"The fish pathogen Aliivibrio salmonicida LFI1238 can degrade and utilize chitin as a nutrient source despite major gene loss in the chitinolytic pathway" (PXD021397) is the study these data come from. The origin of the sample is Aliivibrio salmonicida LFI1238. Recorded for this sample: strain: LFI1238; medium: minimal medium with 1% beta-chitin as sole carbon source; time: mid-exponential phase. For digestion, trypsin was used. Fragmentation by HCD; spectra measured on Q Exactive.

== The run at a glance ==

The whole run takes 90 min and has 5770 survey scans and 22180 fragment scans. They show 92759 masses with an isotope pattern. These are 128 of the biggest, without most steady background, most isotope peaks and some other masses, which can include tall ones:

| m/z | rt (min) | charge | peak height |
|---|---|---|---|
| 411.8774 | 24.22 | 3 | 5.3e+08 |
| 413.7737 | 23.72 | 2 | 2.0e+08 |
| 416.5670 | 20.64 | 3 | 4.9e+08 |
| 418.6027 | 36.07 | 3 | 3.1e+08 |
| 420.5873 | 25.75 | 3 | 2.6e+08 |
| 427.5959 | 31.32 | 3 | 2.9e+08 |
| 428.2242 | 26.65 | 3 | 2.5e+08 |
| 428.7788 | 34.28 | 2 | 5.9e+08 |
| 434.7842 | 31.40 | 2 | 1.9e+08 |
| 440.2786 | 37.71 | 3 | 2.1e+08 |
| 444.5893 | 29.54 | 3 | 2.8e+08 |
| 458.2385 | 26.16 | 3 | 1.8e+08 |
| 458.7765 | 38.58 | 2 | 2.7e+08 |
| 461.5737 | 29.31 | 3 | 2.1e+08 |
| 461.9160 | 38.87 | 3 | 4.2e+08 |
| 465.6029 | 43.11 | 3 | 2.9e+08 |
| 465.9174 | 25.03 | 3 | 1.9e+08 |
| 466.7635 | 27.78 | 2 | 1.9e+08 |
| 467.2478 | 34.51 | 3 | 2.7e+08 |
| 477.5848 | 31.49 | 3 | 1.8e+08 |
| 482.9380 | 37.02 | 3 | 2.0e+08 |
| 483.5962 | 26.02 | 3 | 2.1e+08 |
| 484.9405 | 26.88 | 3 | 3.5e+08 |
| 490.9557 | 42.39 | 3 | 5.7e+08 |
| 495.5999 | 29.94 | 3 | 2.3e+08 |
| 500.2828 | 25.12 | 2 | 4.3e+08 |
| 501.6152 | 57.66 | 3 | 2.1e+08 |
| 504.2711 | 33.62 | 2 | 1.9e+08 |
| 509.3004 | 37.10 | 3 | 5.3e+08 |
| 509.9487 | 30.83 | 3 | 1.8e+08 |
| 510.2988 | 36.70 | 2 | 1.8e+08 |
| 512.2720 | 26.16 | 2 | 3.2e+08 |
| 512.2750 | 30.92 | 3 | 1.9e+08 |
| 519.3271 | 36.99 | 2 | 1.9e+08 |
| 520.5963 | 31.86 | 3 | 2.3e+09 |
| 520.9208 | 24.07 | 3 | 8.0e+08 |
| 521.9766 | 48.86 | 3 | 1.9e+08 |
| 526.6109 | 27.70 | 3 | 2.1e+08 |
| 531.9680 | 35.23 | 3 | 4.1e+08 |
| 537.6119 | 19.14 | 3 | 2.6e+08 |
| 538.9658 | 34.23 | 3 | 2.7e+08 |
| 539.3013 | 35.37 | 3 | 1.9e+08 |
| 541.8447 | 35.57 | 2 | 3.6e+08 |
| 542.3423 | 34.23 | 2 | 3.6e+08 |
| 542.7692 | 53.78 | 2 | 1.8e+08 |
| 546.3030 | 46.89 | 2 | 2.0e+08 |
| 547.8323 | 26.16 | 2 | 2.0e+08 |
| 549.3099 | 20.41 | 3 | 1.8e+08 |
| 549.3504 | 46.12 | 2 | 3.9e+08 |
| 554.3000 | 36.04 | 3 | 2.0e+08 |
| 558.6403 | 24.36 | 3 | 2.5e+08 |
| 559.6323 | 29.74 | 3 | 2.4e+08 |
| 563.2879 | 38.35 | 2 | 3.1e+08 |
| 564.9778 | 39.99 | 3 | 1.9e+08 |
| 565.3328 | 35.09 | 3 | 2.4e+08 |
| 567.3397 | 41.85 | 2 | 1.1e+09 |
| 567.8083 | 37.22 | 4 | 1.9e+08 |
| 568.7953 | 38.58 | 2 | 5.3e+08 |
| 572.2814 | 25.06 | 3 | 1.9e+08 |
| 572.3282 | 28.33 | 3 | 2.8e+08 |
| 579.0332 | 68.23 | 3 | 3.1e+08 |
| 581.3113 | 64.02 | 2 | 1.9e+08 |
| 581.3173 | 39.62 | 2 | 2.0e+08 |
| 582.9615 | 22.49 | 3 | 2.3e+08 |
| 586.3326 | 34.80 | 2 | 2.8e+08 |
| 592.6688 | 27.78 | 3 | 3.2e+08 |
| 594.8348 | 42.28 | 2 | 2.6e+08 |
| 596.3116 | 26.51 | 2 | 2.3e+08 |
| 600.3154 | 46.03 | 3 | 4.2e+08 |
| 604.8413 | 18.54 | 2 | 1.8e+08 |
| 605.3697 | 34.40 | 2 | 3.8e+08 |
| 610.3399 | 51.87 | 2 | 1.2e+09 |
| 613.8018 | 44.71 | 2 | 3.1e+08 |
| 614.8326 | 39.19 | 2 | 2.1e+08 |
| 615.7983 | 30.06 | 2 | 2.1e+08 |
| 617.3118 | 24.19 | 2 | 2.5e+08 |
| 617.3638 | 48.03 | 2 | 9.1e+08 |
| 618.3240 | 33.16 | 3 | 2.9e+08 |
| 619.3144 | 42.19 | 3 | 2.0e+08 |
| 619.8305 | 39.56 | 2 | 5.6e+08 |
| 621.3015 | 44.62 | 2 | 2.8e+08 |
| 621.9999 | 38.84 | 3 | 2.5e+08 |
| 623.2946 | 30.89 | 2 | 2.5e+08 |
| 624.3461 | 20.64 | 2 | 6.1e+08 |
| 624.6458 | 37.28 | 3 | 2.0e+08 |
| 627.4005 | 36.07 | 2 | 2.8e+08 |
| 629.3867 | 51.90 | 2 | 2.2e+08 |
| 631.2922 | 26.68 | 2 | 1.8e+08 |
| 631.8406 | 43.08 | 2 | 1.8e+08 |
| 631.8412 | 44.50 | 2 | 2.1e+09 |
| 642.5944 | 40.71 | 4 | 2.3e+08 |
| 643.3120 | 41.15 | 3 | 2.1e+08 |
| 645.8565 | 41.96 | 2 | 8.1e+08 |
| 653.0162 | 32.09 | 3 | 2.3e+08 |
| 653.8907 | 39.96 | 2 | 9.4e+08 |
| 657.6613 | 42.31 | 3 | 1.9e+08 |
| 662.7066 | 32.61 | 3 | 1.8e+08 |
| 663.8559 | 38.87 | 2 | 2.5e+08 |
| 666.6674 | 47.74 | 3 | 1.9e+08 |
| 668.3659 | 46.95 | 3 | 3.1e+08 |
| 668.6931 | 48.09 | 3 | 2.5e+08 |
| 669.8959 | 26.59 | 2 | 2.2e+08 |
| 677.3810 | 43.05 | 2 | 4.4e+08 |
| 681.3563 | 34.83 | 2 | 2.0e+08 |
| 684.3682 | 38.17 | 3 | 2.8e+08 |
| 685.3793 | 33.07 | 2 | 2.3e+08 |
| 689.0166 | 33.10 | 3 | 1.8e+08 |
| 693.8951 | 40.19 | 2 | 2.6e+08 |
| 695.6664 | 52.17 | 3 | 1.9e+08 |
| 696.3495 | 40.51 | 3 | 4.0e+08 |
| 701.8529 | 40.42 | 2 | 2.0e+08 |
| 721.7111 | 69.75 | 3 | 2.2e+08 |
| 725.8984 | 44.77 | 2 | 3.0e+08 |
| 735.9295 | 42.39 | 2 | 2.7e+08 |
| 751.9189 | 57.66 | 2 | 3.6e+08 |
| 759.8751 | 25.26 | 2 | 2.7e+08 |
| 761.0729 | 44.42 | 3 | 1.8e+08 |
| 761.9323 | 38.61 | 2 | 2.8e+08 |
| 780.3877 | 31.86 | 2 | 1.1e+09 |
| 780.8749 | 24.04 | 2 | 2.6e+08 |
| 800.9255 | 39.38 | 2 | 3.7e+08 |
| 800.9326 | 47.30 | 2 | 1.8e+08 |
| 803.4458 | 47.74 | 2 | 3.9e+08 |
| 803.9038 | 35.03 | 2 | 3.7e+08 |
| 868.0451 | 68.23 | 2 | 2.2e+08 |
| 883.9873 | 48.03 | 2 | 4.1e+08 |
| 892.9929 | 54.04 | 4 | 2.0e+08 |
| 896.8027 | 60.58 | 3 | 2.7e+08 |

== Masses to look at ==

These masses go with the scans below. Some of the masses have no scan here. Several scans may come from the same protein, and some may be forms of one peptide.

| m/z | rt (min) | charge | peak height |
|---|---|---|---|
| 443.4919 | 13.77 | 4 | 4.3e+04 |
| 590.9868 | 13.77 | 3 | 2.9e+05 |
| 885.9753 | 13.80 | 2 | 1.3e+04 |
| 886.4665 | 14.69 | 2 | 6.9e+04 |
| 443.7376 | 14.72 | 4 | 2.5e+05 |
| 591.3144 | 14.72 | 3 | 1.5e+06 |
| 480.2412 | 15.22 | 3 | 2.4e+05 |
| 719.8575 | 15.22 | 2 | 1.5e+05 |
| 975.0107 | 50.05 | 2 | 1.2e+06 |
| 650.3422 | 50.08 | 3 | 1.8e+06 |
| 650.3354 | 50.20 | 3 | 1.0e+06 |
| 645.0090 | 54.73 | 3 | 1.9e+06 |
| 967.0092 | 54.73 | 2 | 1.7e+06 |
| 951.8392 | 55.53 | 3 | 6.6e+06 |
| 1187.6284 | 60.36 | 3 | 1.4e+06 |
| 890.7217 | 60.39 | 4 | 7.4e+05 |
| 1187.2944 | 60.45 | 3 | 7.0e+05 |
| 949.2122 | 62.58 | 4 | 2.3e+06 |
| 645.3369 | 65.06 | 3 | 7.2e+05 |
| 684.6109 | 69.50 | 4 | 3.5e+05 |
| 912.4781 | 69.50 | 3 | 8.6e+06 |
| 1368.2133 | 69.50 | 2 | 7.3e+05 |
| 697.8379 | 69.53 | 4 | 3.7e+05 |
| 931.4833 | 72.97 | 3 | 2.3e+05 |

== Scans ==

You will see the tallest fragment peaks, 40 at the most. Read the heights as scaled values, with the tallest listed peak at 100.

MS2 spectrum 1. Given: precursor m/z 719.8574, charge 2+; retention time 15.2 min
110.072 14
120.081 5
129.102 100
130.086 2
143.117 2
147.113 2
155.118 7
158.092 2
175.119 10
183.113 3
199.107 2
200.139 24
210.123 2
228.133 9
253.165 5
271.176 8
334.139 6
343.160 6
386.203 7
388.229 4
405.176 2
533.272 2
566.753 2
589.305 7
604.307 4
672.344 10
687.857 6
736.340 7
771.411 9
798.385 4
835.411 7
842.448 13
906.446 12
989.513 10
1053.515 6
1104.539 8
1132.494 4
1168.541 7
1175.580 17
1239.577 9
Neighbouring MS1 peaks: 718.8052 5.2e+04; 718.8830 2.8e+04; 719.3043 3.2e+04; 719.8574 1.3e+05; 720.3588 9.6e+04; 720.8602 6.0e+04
Peptide: AKADFAVM[+15.9949]NSGGVR
ID confidence: 99%
Also possible: none
Annotated peaks:
110.072 14 none
120.081 5 immonium F
129.102 100 none
130.086 2 none
143.117 2 none
147.113 2 none
155.118 7 none
158.092 2 y1-NH3
175.119 10 y1
183.113 3 b2-NH3
199.107 2 none
200.139 24 b2
210.123 2 none
228.133 9 none
253.165 5 b3-H2O
271.176 8 b3
334.139 6 int(ADF)
343.160 6 none
386.203 7 b4
388.229 4 y4
405.176 2 int(ADFA)
533.272 2 b5
566.753 2 none
589.305 7 y6
604.307 4 b6
672.344 10 y7-CH4SO
687.857 6 p-CH4SO++
736.340 7 y7
771.411 9 y8-CH4SO
798.385 4 none
835.411 7 y8
842.448 13 y9-CH4SO
906.446 12 y9
989.513 10 y10-CH4SO
1053.515 6 y10
1104.539 8 y11-CH4SO
1132.494 4 none
1168.541 7 y11
1175.580 17 y12-CH4SO
1239.577 9 y12

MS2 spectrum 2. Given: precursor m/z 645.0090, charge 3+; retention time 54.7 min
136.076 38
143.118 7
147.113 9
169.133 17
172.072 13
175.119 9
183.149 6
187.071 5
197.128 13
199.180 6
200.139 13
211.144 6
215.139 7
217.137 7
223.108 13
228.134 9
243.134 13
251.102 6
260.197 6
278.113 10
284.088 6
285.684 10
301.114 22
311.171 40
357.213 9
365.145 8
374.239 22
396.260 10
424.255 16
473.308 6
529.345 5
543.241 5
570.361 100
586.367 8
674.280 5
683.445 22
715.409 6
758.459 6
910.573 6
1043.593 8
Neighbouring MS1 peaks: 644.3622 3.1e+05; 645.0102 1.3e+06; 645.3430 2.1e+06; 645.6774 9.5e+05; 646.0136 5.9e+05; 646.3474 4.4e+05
Peptide: NGELEMVSYNLIPVNLK
ID confidence: 99%
Also possible: none
Annotated peaks:
136.076 38 immonium Y
143.118 7 none
147.113 9 y1
169.133 17 int(PV-CO)
172.072 13 b2
175.119 9 none
183.149 6 int(IP-CO)
187.071 5 int(GE)
197.128 13 int(PV)
199.180 6 none
200.139 13 int(NL-CO)
211.144 6 int(IP)
215.139 7 int(EL-CO)
217.137 7 none
223.108 13 int(SY-CO)
228.134 9 int(NL)
243.134 13 int(EL)
251.102 6 int(SY)
260.197 6 y2
278.113 10 int(YN)
284.088 6 b3-NH3
285.684 10 y5++
301.114 22 b3
311.171 40 int(PVN)
357.213 9 y3-NH3
365.145 8 int(SYN)
374.239 22 y3
396.260 10 none
424.255 16 int(IPVN)
473.308 6 y4
529.345 5 none
543.241 5 b5
570.361 100 y5
586.367 8 none
674.280 5 b6
683.445 22 y6
715.409 6 none
758.459 6 none
910.573 6 y8
1043.593 8 none

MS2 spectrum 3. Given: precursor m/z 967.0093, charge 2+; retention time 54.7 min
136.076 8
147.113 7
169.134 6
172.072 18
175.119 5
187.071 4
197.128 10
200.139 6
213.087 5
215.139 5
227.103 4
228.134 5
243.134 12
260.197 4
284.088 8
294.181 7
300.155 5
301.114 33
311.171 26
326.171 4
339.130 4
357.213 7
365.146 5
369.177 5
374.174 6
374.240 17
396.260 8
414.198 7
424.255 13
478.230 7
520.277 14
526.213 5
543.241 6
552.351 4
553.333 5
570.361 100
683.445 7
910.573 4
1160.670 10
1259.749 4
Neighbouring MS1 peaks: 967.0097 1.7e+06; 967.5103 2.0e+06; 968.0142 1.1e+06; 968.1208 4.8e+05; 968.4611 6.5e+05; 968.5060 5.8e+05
The same neutral mass as scan 2, in a different charge state and at about the same time. Shared peaks include scan 2's b3, b5, y1, y2, y3, y5, y6 and y8.
Peptide: NGELEMVSYNLIPVNLK
ID confidence: 99%
Also possible: none
Annotated peaks:
136.076 8 immonium Y
147.113 7 y1
169.134 6 int(PV-CO)
172.072 18 b2
175.119 5 none
187.071 4 int(GE)
197.128 10 int(PV)
200.139 6 int(NL-CO)
213.087 5 none
215.139 5 int(EL-CO)
227.103 4 none
228.134 5 int(NL)
243.134 12 int(EL)
260.197 4 y2
284.088 8 b3-NH3
294.181 7 none
300.155 5 int(GEL)
301.114 33 b3
311.171 26 int(PVN)
326.171 4 none
339.130 4 none
357.213 7 y3-NH3
365.146 5 int(SYN)
369.177 5 none
374.174 6 int(LEM)
374.240 17 y3
396.260 8 none
414.198 7 b4
424.255 13 int(IPVN)
478.230 7 int(SYNL)
520.277 14 none
526.213 5 b5-NH3
543.241 6 b5
552.351 4 none
553.333 5 y5-NH3
570.361 100 y5
683.445 7 y6
910.573 4 y8
1160.670 10 y10
1259.749 4 none

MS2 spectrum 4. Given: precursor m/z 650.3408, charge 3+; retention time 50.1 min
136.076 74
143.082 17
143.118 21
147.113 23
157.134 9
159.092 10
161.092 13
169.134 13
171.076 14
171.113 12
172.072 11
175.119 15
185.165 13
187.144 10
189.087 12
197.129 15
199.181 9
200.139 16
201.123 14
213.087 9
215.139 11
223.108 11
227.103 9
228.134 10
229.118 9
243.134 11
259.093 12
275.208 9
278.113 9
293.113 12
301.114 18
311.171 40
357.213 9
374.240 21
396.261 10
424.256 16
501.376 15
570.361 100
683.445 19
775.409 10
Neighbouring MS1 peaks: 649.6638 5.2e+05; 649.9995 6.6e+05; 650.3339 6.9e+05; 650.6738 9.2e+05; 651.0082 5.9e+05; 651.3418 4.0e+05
Relative to scan 2, the neutral mass is about 16.00 Da heavier. Recurring here: scan 2's b2, b3, y1, y3, y5 and y6.
Peptide: NGELEM[+15.9949]VSYNLIPVNLK
ID confidence: 90%
Also possible: none
Annotated peaks:
136.076 74 immonium Y
143.082 17 none
143.118 21 none
147.113 23 y1
157.134 9 none
159.092 10 none
161.092 13 none
169.134 13 none
171.076 14 none
171.113 12 none
172.072 11 b2
175.119 15 none
185.165 13 none
187.144 10 none
189.087 12 none
197.129 15 none
199.181 9 none
200.139 16 none
201.123 14 none
213.087 9 none
215.139 11 none
223.108 11 none
227.103 9 none
228.134 10 none
229.118 9 none
243.134 11 none
259.093 12 none
275.208 9 none
278.113 9 none
293.113 12 none
301.114 18 b3
311.171 40 int(PVN)
357.213 9 y3-NH3
374.240 21 y3
396.261 10 none
424.256 16 int(IPVN)
501.376 15 none
570.361 100 y5
683.445 19 y6
775.409 10 none

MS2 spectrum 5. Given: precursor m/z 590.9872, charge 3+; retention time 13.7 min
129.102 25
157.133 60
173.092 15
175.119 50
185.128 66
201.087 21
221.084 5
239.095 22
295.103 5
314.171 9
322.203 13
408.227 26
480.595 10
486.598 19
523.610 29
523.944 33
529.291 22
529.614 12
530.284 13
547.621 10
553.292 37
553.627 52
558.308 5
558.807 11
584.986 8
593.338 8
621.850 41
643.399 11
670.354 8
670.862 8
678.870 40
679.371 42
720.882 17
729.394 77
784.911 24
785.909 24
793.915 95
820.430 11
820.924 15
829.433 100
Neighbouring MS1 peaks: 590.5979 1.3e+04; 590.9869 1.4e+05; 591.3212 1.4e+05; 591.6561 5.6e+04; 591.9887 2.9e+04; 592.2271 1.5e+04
Peptide: IAETNGKLEGDRNVVR
ID confidence: 99%
Also possible: none
Annotated peaks:
129.102 25 none
157.133 60 a2
173.092 15 int(AE-CO)
175.119 50 y1
185.128 66 b2
201.087 21 int(AE)
221.084 5 none
239.095 22 none
295.103 5 none
314.171 9 b3
322.203 13 y5++
408.227 26 y7++
480.595 10 none
486.598 19 y13+++
523.610 29 none
523.944 33 none
529.291 22 y9++
529.614 12 y14+++
530.284 13 none
547.621 10 none
553.292 37 y15+++
553.627 52 y15+++ isotope
558.308 5 none
558.807 11 none
584.986 8 p-H2O+++
593.338 8 y10++
621.850 41 y11++
643.399 11 y5
670.354 8 y12-NH3++
670.862 8 y12-NH3++ isotope
678.870 40 y12++
679.371 42 y12++ isotope
720.882 17 y13-NH3++
729.394 77 y13++
784.911 24 y14-H2O++
785.909 24 none
793.915 95 y14++
820.430 11 y15-H2O++
820.924 15 y15-NH3++
829.433 100 y15++

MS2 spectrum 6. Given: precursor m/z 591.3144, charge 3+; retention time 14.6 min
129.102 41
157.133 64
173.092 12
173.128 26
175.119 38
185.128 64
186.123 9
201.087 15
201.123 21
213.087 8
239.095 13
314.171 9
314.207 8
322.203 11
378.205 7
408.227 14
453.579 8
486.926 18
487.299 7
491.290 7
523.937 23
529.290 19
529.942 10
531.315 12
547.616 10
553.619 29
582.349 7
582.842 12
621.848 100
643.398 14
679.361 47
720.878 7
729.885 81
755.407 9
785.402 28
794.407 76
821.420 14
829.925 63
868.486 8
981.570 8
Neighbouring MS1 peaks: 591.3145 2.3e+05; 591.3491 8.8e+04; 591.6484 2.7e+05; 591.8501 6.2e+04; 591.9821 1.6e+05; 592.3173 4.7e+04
Against scan 5, this peptide measures about 0.98 Da heavier. The peaks in common include that scan's b2, b3, y1, y5, y5++, y7++, y9++ and y11++. Shifted by that mass, divided by the ion's charge: scan 5's y12++ to 679.361, y13++ to 729.885, y13+++ to 486.926, y14++ to 794.407, y14+++ to 529.942.
Peptide: IAETN[+0.9840]GKLEGDRNVVR
ID confidence: 99%
Also possible: none
Annotated peaks:
129.102 41 none
157.133 64 a2
173.092 12 int(AE-CO)
173.128 26 none
175.119 38 y1
185.128 64 b2
186.123 9 int(GK)
201.087 15 int(AE)
201.123 21 none
213.087 8 none
239.095 13 none
314.171 9 b3
314.207 8 none
322.203 11 y5++
378.205 7 none
408.227 14 y7++
453.579 8 none
486.926 18 y13+++
487.299 7 y4
491.290 7 none
523.937 23 none
529.290 19 y9++
529.942 10 y14+++
531.315 12 none
547.616 10 none
553.619 29 y15+++
582.349 7 none
582.842 12 none
621.848 100 y11++
643.398 14 y5
679.361 47 y12++
720.878 7 y13-H2O++
729.885 81 y13++
755.407 9 none
785.402 28 y14-H2O++
794.407 76 y14++
821.420 14 y15-NH3++
829.925 63 y15++
868.486 8 none
981.570 8 none

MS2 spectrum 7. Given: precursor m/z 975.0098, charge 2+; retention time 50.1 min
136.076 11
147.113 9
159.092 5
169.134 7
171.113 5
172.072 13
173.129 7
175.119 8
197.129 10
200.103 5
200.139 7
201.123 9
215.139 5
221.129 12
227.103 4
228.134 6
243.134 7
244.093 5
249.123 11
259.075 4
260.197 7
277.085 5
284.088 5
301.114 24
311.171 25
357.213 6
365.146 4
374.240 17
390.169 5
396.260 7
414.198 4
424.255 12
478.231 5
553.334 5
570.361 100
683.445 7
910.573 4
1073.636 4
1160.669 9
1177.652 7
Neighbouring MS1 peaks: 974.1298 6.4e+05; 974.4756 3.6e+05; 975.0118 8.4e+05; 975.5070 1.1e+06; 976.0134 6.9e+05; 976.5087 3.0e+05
The same neutral mass as scan 4, in a different charge state and at about the same time. Shared peaks include scan 4's b2, b3, y1, y3, y5 and y6.
Peptide: NGELEM[+15.9949]VSYNLIPVNLK
ID confidence: 99%
Also possible: none
Annotated peaks:
136.076 11 immonium Y
147.113 9 y1
159.092 5 none
169.134 7 int(PV-CO)
171.113 5 none
172.072 13 b2
173.129 7 none
175.119 8 none
197.129 10 int(PV)
200.103 5 none
200.139 7 int(NL-CO)
201.123 9 none
215.139 5 int(EL-CO)
221.129 12 none
227.103 4 none
228.134 6 int(NL)
243.134 7 int(EL)
244.093 5 none
249.123 11 none
259.075 4 int(EM[+15.9949]-H2O)
260.197 7 y2
277.085 5 int(EM[+15.9949])
284.088 5 b3-NH3
301.114 24 b3
311.171 25 int(PVN)
357.213 6 y3-NH3
365.146 4 int(SYN)
374.240 17 y3
390.169 5 int(LEM[+15.9949])
396.260 7 none
414.198 4 b4
424.255 12 int(IPVN)
478.231 5 int(SYNL)
553.334 5 y5-NH3
570.361 100 y5
683.445 7 y6
910.573 4 y8
1073.636 4 y9
1160.669 9 y10
1177.652 7 none

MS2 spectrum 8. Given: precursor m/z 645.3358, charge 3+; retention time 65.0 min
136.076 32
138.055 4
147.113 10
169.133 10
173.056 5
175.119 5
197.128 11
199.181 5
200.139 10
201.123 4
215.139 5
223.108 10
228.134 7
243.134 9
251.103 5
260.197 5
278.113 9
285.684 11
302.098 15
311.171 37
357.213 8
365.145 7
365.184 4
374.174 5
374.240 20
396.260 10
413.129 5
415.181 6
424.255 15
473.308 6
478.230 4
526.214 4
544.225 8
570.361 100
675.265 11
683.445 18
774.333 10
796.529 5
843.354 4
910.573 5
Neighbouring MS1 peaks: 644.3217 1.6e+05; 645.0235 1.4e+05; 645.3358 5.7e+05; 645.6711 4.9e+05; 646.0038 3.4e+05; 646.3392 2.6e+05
Relative to scan 2, this peptide measures about 0.98 Da heavier. The peaks in common include that scan's y1, y2, y3, y4, y5, y5++, y6 and y8. Shifted by that mass: that scan's b2 to 173.056, b3 to 302.098, b5 to 544.225, b6 to 675.265.
Peptide: N[+0.9840]GELEMVSYNLIPVNLK
ID confidence: 98%
Also possible: none
Annotated peaks:
136.076 32 immonium Y
138.055 4 none
147.113 10 y1
169.133 10 int(PV-CO)
173.056 5 b2
175.119 5 none
197.128 11 int(PV)
199.181 5 none
200.139 10 int(NL-CO)
201.123 4 none
215.139 5 int(EL-CO)
223.108 10 int(SY-CO)
228.134 7 int(NL)
243.134 9 int(EL)
251.103 5 int(SY)
260.197 5 y2
278.113 9 int(YN)
285.684 11 y5++
302.098 15 b3
311.171 37 int(PVN)
357.213 8 y3-NH3
365.145 7 int(SYN)
365.184 4 none
374.174 5 int(LEM)
374.240 20 y3
396.260 10 none
413.129 5 none
415.181 6 b4
424.255 15 int(IPVN)
473.308 6 y4
478.230 4 int(SYNL)
526.214 4 b5-H2O
544.225 8 b5
570.361 100 y5
675.265 11 b6
683.445 18 y6
774.333 10 b7
796.529 5 y7
843.354 4 b8-H2O
910.573 5 y8

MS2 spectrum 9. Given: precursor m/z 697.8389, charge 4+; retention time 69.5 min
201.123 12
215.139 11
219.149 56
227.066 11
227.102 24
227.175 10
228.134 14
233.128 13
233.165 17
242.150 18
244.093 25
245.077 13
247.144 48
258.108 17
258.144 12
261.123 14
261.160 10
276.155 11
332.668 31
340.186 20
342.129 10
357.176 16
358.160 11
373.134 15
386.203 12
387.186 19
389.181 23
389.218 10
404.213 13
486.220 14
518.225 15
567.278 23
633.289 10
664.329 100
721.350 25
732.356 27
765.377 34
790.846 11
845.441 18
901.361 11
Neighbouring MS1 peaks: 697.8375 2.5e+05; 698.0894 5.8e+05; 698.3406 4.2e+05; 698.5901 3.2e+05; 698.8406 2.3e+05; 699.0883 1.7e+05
Peptide: no confident match

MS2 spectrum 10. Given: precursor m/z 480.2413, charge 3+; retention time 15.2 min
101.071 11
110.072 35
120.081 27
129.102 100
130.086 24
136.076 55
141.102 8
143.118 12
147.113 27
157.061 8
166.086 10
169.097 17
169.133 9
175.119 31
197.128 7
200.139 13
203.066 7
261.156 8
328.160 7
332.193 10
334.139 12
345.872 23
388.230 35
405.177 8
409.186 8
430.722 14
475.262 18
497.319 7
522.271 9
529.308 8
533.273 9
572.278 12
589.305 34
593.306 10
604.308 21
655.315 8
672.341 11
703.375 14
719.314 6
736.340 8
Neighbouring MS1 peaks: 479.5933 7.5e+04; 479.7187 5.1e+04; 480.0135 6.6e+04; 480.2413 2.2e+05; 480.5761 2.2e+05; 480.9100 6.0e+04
The same neutral mass as scan 1, at another charge and at about the same time. Recurring here: that scan's b2, b5, b6, y1, y4, y6 and y7.
Peptide: AKADFAVM[+15.9949]NSGGVR
ID confidence: 99%
Also possible: none
Annotated peaks:
101.071 11 none
110.072 35 none
120.081 27 immonium F
129.102 100 none
130.086 24 none
136.076 55 none
141.102 8 none
143.118 12 none
147.113 27 none
157.061 8 none
166.086 10 none
169.097 17 none
169.133 9 none
175.119 31 y1
197.128 7 none
200.139 13 b2
203.066 7 none
261.156 8 none
328.160 7 none
332.193 10 none
334.139 12 int(ADF)
345.872 23 none
388.230 35 y4
405.177 8 int(ADFA)
409.186 8 none
430.722 14 none
475.262 18 y5
497.319 7 none
522.271 9 none
529.308 8 none
533.273 9 b5
572.278 12 y6-NH3
589.305 34 y6
593.306 10 none
604.308 21 b6
655.315 8 none
672.341 11 y7-CH4SO
703.375 14 b7
719.314 6 y7-NH3
736.340 8 y7

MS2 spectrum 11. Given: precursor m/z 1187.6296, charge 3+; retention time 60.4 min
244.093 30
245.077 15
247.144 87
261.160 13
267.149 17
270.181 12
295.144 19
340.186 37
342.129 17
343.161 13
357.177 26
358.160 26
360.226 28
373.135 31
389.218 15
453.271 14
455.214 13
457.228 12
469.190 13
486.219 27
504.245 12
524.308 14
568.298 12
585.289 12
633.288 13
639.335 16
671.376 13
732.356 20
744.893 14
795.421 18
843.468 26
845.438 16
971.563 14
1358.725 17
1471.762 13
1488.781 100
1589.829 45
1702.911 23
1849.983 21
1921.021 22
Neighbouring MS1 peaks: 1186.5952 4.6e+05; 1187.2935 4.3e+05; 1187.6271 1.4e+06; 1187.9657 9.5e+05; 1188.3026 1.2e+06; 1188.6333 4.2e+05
Peptide: VFIQDEIVQDPELLAFLTPYQEKGQGQLNVK as its M+1 isotope
ID confidence: 85%
Also possible: none
Annotated peaks:
244.093 30 int(QD)
245.077 15 int(DE)
247.144 87 b2
261.160 13 int(FI)
267.149 17 none
270.181 12 none
295.144 19 none
340.186 37 int(PEL)
342.129 17 int(DPE)
343.161 13 int(VQD)
357.177 26 int(IQD)
358.160 26 int(DEI)
360.226 28 b3
373.135 31 int(QDE)
389.218 15 int(FIQ)
453.271 14 int(PELL)
455.214 13 int(DPEL)
457.228 12 int(DEIV)
469.190 13 none
486.219 27 int(IQDE)
504.245 12 int(FIQD)
524.308 14 int(PELLA)
568.298 12 none
585.289 12 none
633.288 13 none
639.335 16 none
671.376 13 int(PELLAF)
732.356 20 b6
744.893 14 y13++
795.421 18 y14++
843.468 26 y8
845.438 16 b7
971.563 14 y9
1358.725 17 none
1471.762 13 y13-NH3
1488.781 100 y13
1589.829 45 y14
1702.911 23 y15
1849.983 21 y16
1921.021 22 y17

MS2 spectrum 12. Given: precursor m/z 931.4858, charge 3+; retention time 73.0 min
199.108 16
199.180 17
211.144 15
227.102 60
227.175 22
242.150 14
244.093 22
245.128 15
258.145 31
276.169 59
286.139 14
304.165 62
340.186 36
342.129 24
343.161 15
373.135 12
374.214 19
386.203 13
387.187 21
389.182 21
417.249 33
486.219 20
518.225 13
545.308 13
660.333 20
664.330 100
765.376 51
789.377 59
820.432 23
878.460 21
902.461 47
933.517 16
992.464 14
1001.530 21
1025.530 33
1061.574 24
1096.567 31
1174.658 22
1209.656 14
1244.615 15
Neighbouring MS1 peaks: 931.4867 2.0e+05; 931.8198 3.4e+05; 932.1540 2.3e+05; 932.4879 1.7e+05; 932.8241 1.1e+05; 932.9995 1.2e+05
Peptide: [+57.0215]-VFIQDEIVQDPELLAFLTPYQEK
ID confidence: 75%
Also possible: none
Annotated peaks:
199.108 16 int(TP)
199.180 17 int(LL-CO)
211.144 15 none
227.102 60 int(PE)
227.175 22 int(LL)
242.150 14 int(IQ)
244.093 22 int(QD)
245.128 15 none
258.145 31 y2-H2O
276.169 59 a2
286.139 14 none
304.165 62 b2
340.186 36 int(PEL)
342.129 24 int(DPE)
343.161 15 int(VQD)
373.135 12 int(QDE)
374.214 19 none
386.203 13 y3-H2O
387.187 21 y3-NH3
389.182 21 int(PYQ)
417.249 33 b3
486.219 20 int(IQDE)
518.225 13 int(PYQE)
545.308 13 b4
660.333 20 b5
664.330 100 y5
765.376 51 y6
789.377 59 b6
820.432 23 none
878.460 21 y7
902.461 47 b7
933.517 16 none
992.464 14 none
1001.530 21 b8
1025.530 33 y8
1061.574 24 none
1096.567 31 y9
1174.658 22 none
1209.656 14 y10
1244.615 15 b10

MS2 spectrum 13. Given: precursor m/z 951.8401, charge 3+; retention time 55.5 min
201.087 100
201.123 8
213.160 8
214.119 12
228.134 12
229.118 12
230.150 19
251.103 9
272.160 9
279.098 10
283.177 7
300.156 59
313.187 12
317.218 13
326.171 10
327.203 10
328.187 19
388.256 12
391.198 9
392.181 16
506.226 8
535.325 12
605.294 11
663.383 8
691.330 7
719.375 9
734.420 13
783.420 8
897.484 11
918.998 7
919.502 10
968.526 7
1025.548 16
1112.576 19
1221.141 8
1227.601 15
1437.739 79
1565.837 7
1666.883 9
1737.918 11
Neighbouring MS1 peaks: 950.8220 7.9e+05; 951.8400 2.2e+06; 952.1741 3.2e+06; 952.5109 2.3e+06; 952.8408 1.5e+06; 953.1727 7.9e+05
Peptide: AEVLDYLNVVATKPIDSGAYAQFAGIK
ID confidence: 99%
Also possible: none
Annotated peaks:
201.087 100 b2
201.123 8 int(EV-CO)
213.160 8 int(VL)
214.119 12 int(NV)
228.134 12 int(LN)
229.118 12 int(EV)
230.150 19 int(TK)
251.103 9 int(DY-CO)
272.160 9 a3
279.098 10 int(DY)
283.177 7 none
300.156 59 b3
313.187 12 int(NVV)
317.218 13 y3
326.171 10 int(PID)
327.203 10 int(LNV)
328.187 19 int(VLD)
388.256 12 y4
391.198 9 int(YLN)
392.181 16 int(LDY)
506.226 8 int(DYLN)
535.325 12 y5
605.294 11 y12-H2O++
663.383 8 y6
691.330 7 b6
719.375 9 y14++
734.420 13 y7
783.420 8 y15++
897.484 11 y8
918.998 7 y18++
919.502 10 y18++ isotope
968.526 7 y9
1025.548 16 y10
1112.576 19 y11
1221.141 8 y23++
1227.601 15 y12
1437.739 79 y14
1565.837 7 y15
1666.883 9 y16
1737.918 11 y17

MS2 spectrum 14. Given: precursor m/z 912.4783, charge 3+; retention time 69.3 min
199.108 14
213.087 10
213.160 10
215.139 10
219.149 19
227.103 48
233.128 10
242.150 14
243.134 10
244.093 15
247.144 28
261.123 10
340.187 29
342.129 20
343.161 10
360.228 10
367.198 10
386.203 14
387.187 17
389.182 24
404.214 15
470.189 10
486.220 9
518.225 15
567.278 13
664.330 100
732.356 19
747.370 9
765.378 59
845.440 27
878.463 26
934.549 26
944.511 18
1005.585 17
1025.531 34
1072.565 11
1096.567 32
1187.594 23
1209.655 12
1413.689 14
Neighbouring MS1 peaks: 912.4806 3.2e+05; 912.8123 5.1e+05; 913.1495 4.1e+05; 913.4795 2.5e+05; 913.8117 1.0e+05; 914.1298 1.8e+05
Peptide: VFIQDEIVQDPELLAFLTPYQEK
ID confidence: 99%
Also possible: none
Annotated peaks:
199.108 14 int(TP)
213.087 10 int(DP)
213.160 10 int(IV)
215.139 10 int(LT)
219.149 19 a2
227.103 48 int(PE)
233.128 10 int(PY-CO)
242.150 14 int(IQ)
243.134 10 int(EI)
244.093 15 int(QD)
247.144 28 b2
261.123 10 int(PY)
340.187 29 int(PEL)
342.129 20 int(DPE)
343.161 10 int(VQD)
360.228 10 b3
367.198 10 none
386.203 14 y3-H2O
387.187 17 y3-NH3
389.182 24 int(PYQ)
404.214 15 y3
470.189 10 int(QDPE)
486.220 9 int(IQDE)
518.225 15 int(PYQE)
567.278 13 y4
664.330 100 y5
732.356 19 b6
747.370 9 y6-H2O
765.378 59 y6
845.440 27 b7
878.463 26 y7
934.549 26 none
944.511 18 b8
1005.585 17 none
1025.531 34 y8
1072.565 11 b9
1096.567 32 y9
1187.594 23 b10
1209.655 12 y10
1413.689 14 b12

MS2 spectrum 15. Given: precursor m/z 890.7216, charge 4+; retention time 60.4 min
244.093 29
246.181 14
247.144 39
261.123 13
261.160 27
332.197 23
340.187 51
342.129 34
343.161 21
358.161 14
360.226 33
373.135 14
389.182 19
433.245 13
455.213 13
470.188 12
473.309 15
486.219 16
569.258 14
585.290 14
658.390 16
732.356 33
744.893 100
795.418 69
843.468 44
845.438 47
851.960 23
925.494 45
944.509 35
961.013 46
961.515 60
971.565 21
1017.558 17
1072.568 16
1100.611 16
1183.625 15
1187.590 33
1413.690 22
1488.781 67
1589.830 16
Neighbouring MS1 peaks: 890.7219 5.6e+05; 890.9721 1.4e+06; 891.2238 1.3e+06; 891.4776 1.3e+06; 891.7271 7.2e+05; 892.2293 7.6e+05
Against scan 14, this peptide measures about 824.44 Da heavier. The peaks in common include that scan's b2, b3, b6, b7, b8, b9, b10 and b12. Moved by the same mass: scan 14's y5 to 1488.781 (y13 here), y6 to 1589.830 (y14 here).
Peptide: VFIQDEIVQDPELLAFLTPYQEKGQGQLNVK
ID confidence: 99%
Also possible: none
Annotated peaks:
244.093 29 int(QD)
246.181 14 y2
247.144 39 b2
261.123 13 int(PY)
261.160 27 int(FI)
332.197 23 int(LAF)
340.187 51 int(PEL)
342.129 34 int(DPE)
343.161 21 int(VQD)
358.161 14 int(DEI)
360.226 33 b3
373.135 14 int(QDE)
389.182 19 int(PYQ)
433.245 13 int(AFLT)
455.213 13 int(DPEL)
470.188 12 int(QDPE)
473.309 15 y4
486.219 16 int(IQDE)
569.258 14 none
585.290 14 none
658.390 16 y6
732.356 33 b6
744.893 100 y13++
795.418 69 y14++
843.468 44 y8
845.438 47 b7
851.960 23 y15++
925.494 45 y16++
944.509 35 b8
961.013 46 y17++
961.515 60 y17++ isotope
971.565 21 y9
1017.558 17 y18++
1072.568 16 b9
1100.611 16 y10
1183.625 15 none
1187.590 33 b10
1413.690 22 b12
1488.781 67 y13
1589.830 16 y14

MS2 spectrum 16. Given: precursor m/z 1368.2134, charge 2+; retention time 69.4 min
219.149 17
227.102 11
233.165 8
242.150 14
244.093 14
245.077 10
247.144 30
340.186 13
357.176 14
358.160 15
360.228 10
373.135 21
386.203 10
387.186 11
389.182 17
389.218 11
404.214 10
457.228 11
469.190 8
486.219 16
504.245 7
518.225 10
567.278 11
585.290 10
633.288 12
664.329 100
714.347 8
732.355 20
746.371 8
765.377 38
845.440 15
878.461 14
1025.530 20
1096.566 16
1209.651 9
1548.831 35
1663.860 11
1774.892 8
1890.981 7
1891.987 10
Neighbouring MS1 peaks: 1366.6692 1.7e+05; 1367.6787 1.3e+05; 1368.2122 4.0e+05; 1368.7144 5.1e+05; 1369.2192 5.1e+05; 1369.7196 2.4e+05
Same neutral mass as scan 14, in a different charge state and at about the same time. Recurring here: scan 14's y3, y4, y5, y6, y7, y8, y9 and y10.
Peptide: VFIQDEIVQDPELLAFLTPYQEK
ID confidence: 99%
Also possible: none
Annotated peaks:
219.149 17 a2
227.102 11 int(PE)
233.165 8 none
242.150 14 int(IQ)
244.093 14 int(QD)
245.077 10 int(DE)
247.144 30 b2
340.186 13 int(PEL)
357.176 14 int(IQD)
358.160 15 int(DEI)
360.228 10 b3
373.135 21 int(QDE)
386.203 10 y3-H2O
387.186 11 y3-NH3
389.182 17 int(PYQ)
389.218 11 int(FIQ)
404.214 10 y3
457.228 11 int(DEIV)
469.190 8 none
486.219 16 int(IQDE)
504.245 7 int(FIQD)
518.225 10 int(PYQE)
567.278 11 y4
585.290 10 none
633.288 12 none
664.329 100 y5
714.347 8 b6-H2O
732.355 20 b6
746.371 8 none
765.377 38 y6
845.440 15 b7
878.461 14 y7
1025.530 20 y8
1096.566 16 y9
1209.651 9 y10
1548.831 35 y13
1663.860 11 y14
1774.892 8 y15-NH3
1890.981 7 y16
1891.987 10 y16 isotope

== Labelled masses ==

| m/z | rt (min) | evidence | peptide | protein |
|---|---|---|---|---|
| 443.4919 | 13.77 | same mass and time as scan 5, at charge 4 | IAETNGKLEGDRNVVR | nutA |
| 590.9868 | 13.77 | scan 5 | IAETNGKLEGDRNVVR | nutA |
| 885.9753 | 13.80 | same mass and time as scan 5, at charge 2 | IAETNGKLEGDRNVVR | nutA |
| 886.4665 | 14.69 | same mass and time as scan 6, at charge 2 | IAETN[+0.9840]GKLEGDRNVVR | nutA |
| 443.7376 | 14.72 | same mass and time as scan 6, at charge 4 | IAETN[+0.9840]GKLEGDRNVVR | nutA |
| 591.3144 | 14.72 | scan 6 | IAETN[+0.9840]GKLEGDRNVVR | nutA |
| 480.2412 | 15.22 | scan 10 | AKADFAVM[+15.9949]NSGGVR | nutA |
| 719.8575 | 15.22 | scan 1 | AKADFAVM[+15.9949]NSGGVR | nutA |
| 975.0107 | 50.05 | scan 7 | NGELEM[+15.9949]VSYNLIPVNLK | nutA |
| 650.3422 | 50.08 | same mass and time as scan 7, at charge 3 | NGELEM[+15.9949]VSYNLIPVNLK | nutA |
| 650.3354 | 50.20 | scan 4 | NGELEM[+15.9949]VSYNLIPVNLK | nutA |
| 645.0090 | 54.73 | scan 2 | NGELEMVSYNLIPVNLK | nutA |
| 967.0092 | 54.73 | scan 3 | NGELEMVSYNLIPVNLK | nutA |
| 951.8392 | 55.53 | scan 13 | AEVLDYLNVVATKPIDSGAYAQFAGIK | nutA |
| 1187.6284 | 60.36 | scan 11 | VFIQDEIVQDPELLAFLTPYQEKGQGQLNVK as its M+1 isotope | nutA |
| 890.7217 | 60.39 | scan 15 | VFIQDEIVQDPELLAFLTPYQEKGQGQLNVK | nutA |
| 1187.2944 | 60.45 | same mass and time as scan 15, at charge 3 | VFIQDEIVQDPELLAFLTPYQEKGQGQLNVK | nutA |
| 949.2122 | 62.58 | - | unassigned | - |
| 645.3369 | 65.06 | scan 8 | N[+0.9840]GELEMVSYNLIPVNLK | nutA |
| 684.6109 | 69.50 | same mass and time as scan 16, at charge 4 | VFIQDEIVQDPELLAFLTPYQEK | nutA |
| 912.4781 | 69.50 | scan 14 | VFIQDEIVQDPELLAFLTPYQEK | nutA |
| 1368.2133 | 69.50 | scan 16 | VFIQDEIVQDPELLAFLTPYQEK | nutA |
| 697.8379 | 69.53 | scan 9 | unassigned | - |
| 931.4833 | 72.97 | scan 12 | [+57.0215]-VFIQDEIVQDPELLAFLTPYQEK (uncertain) | nutA, if the peptide is right |

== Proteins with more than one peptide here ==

- Scans 1, 2, 3, 4, 5, 6, 7, 8, 10, 11, 13, 14, 15 and 16: 6 peptides of 5'-nucleotidase (nutA, B6EHI5). These scans cover residues 308-324, 336-382, 400-413 and 444-470 of its 553 residues. Scan 12 may belong here too.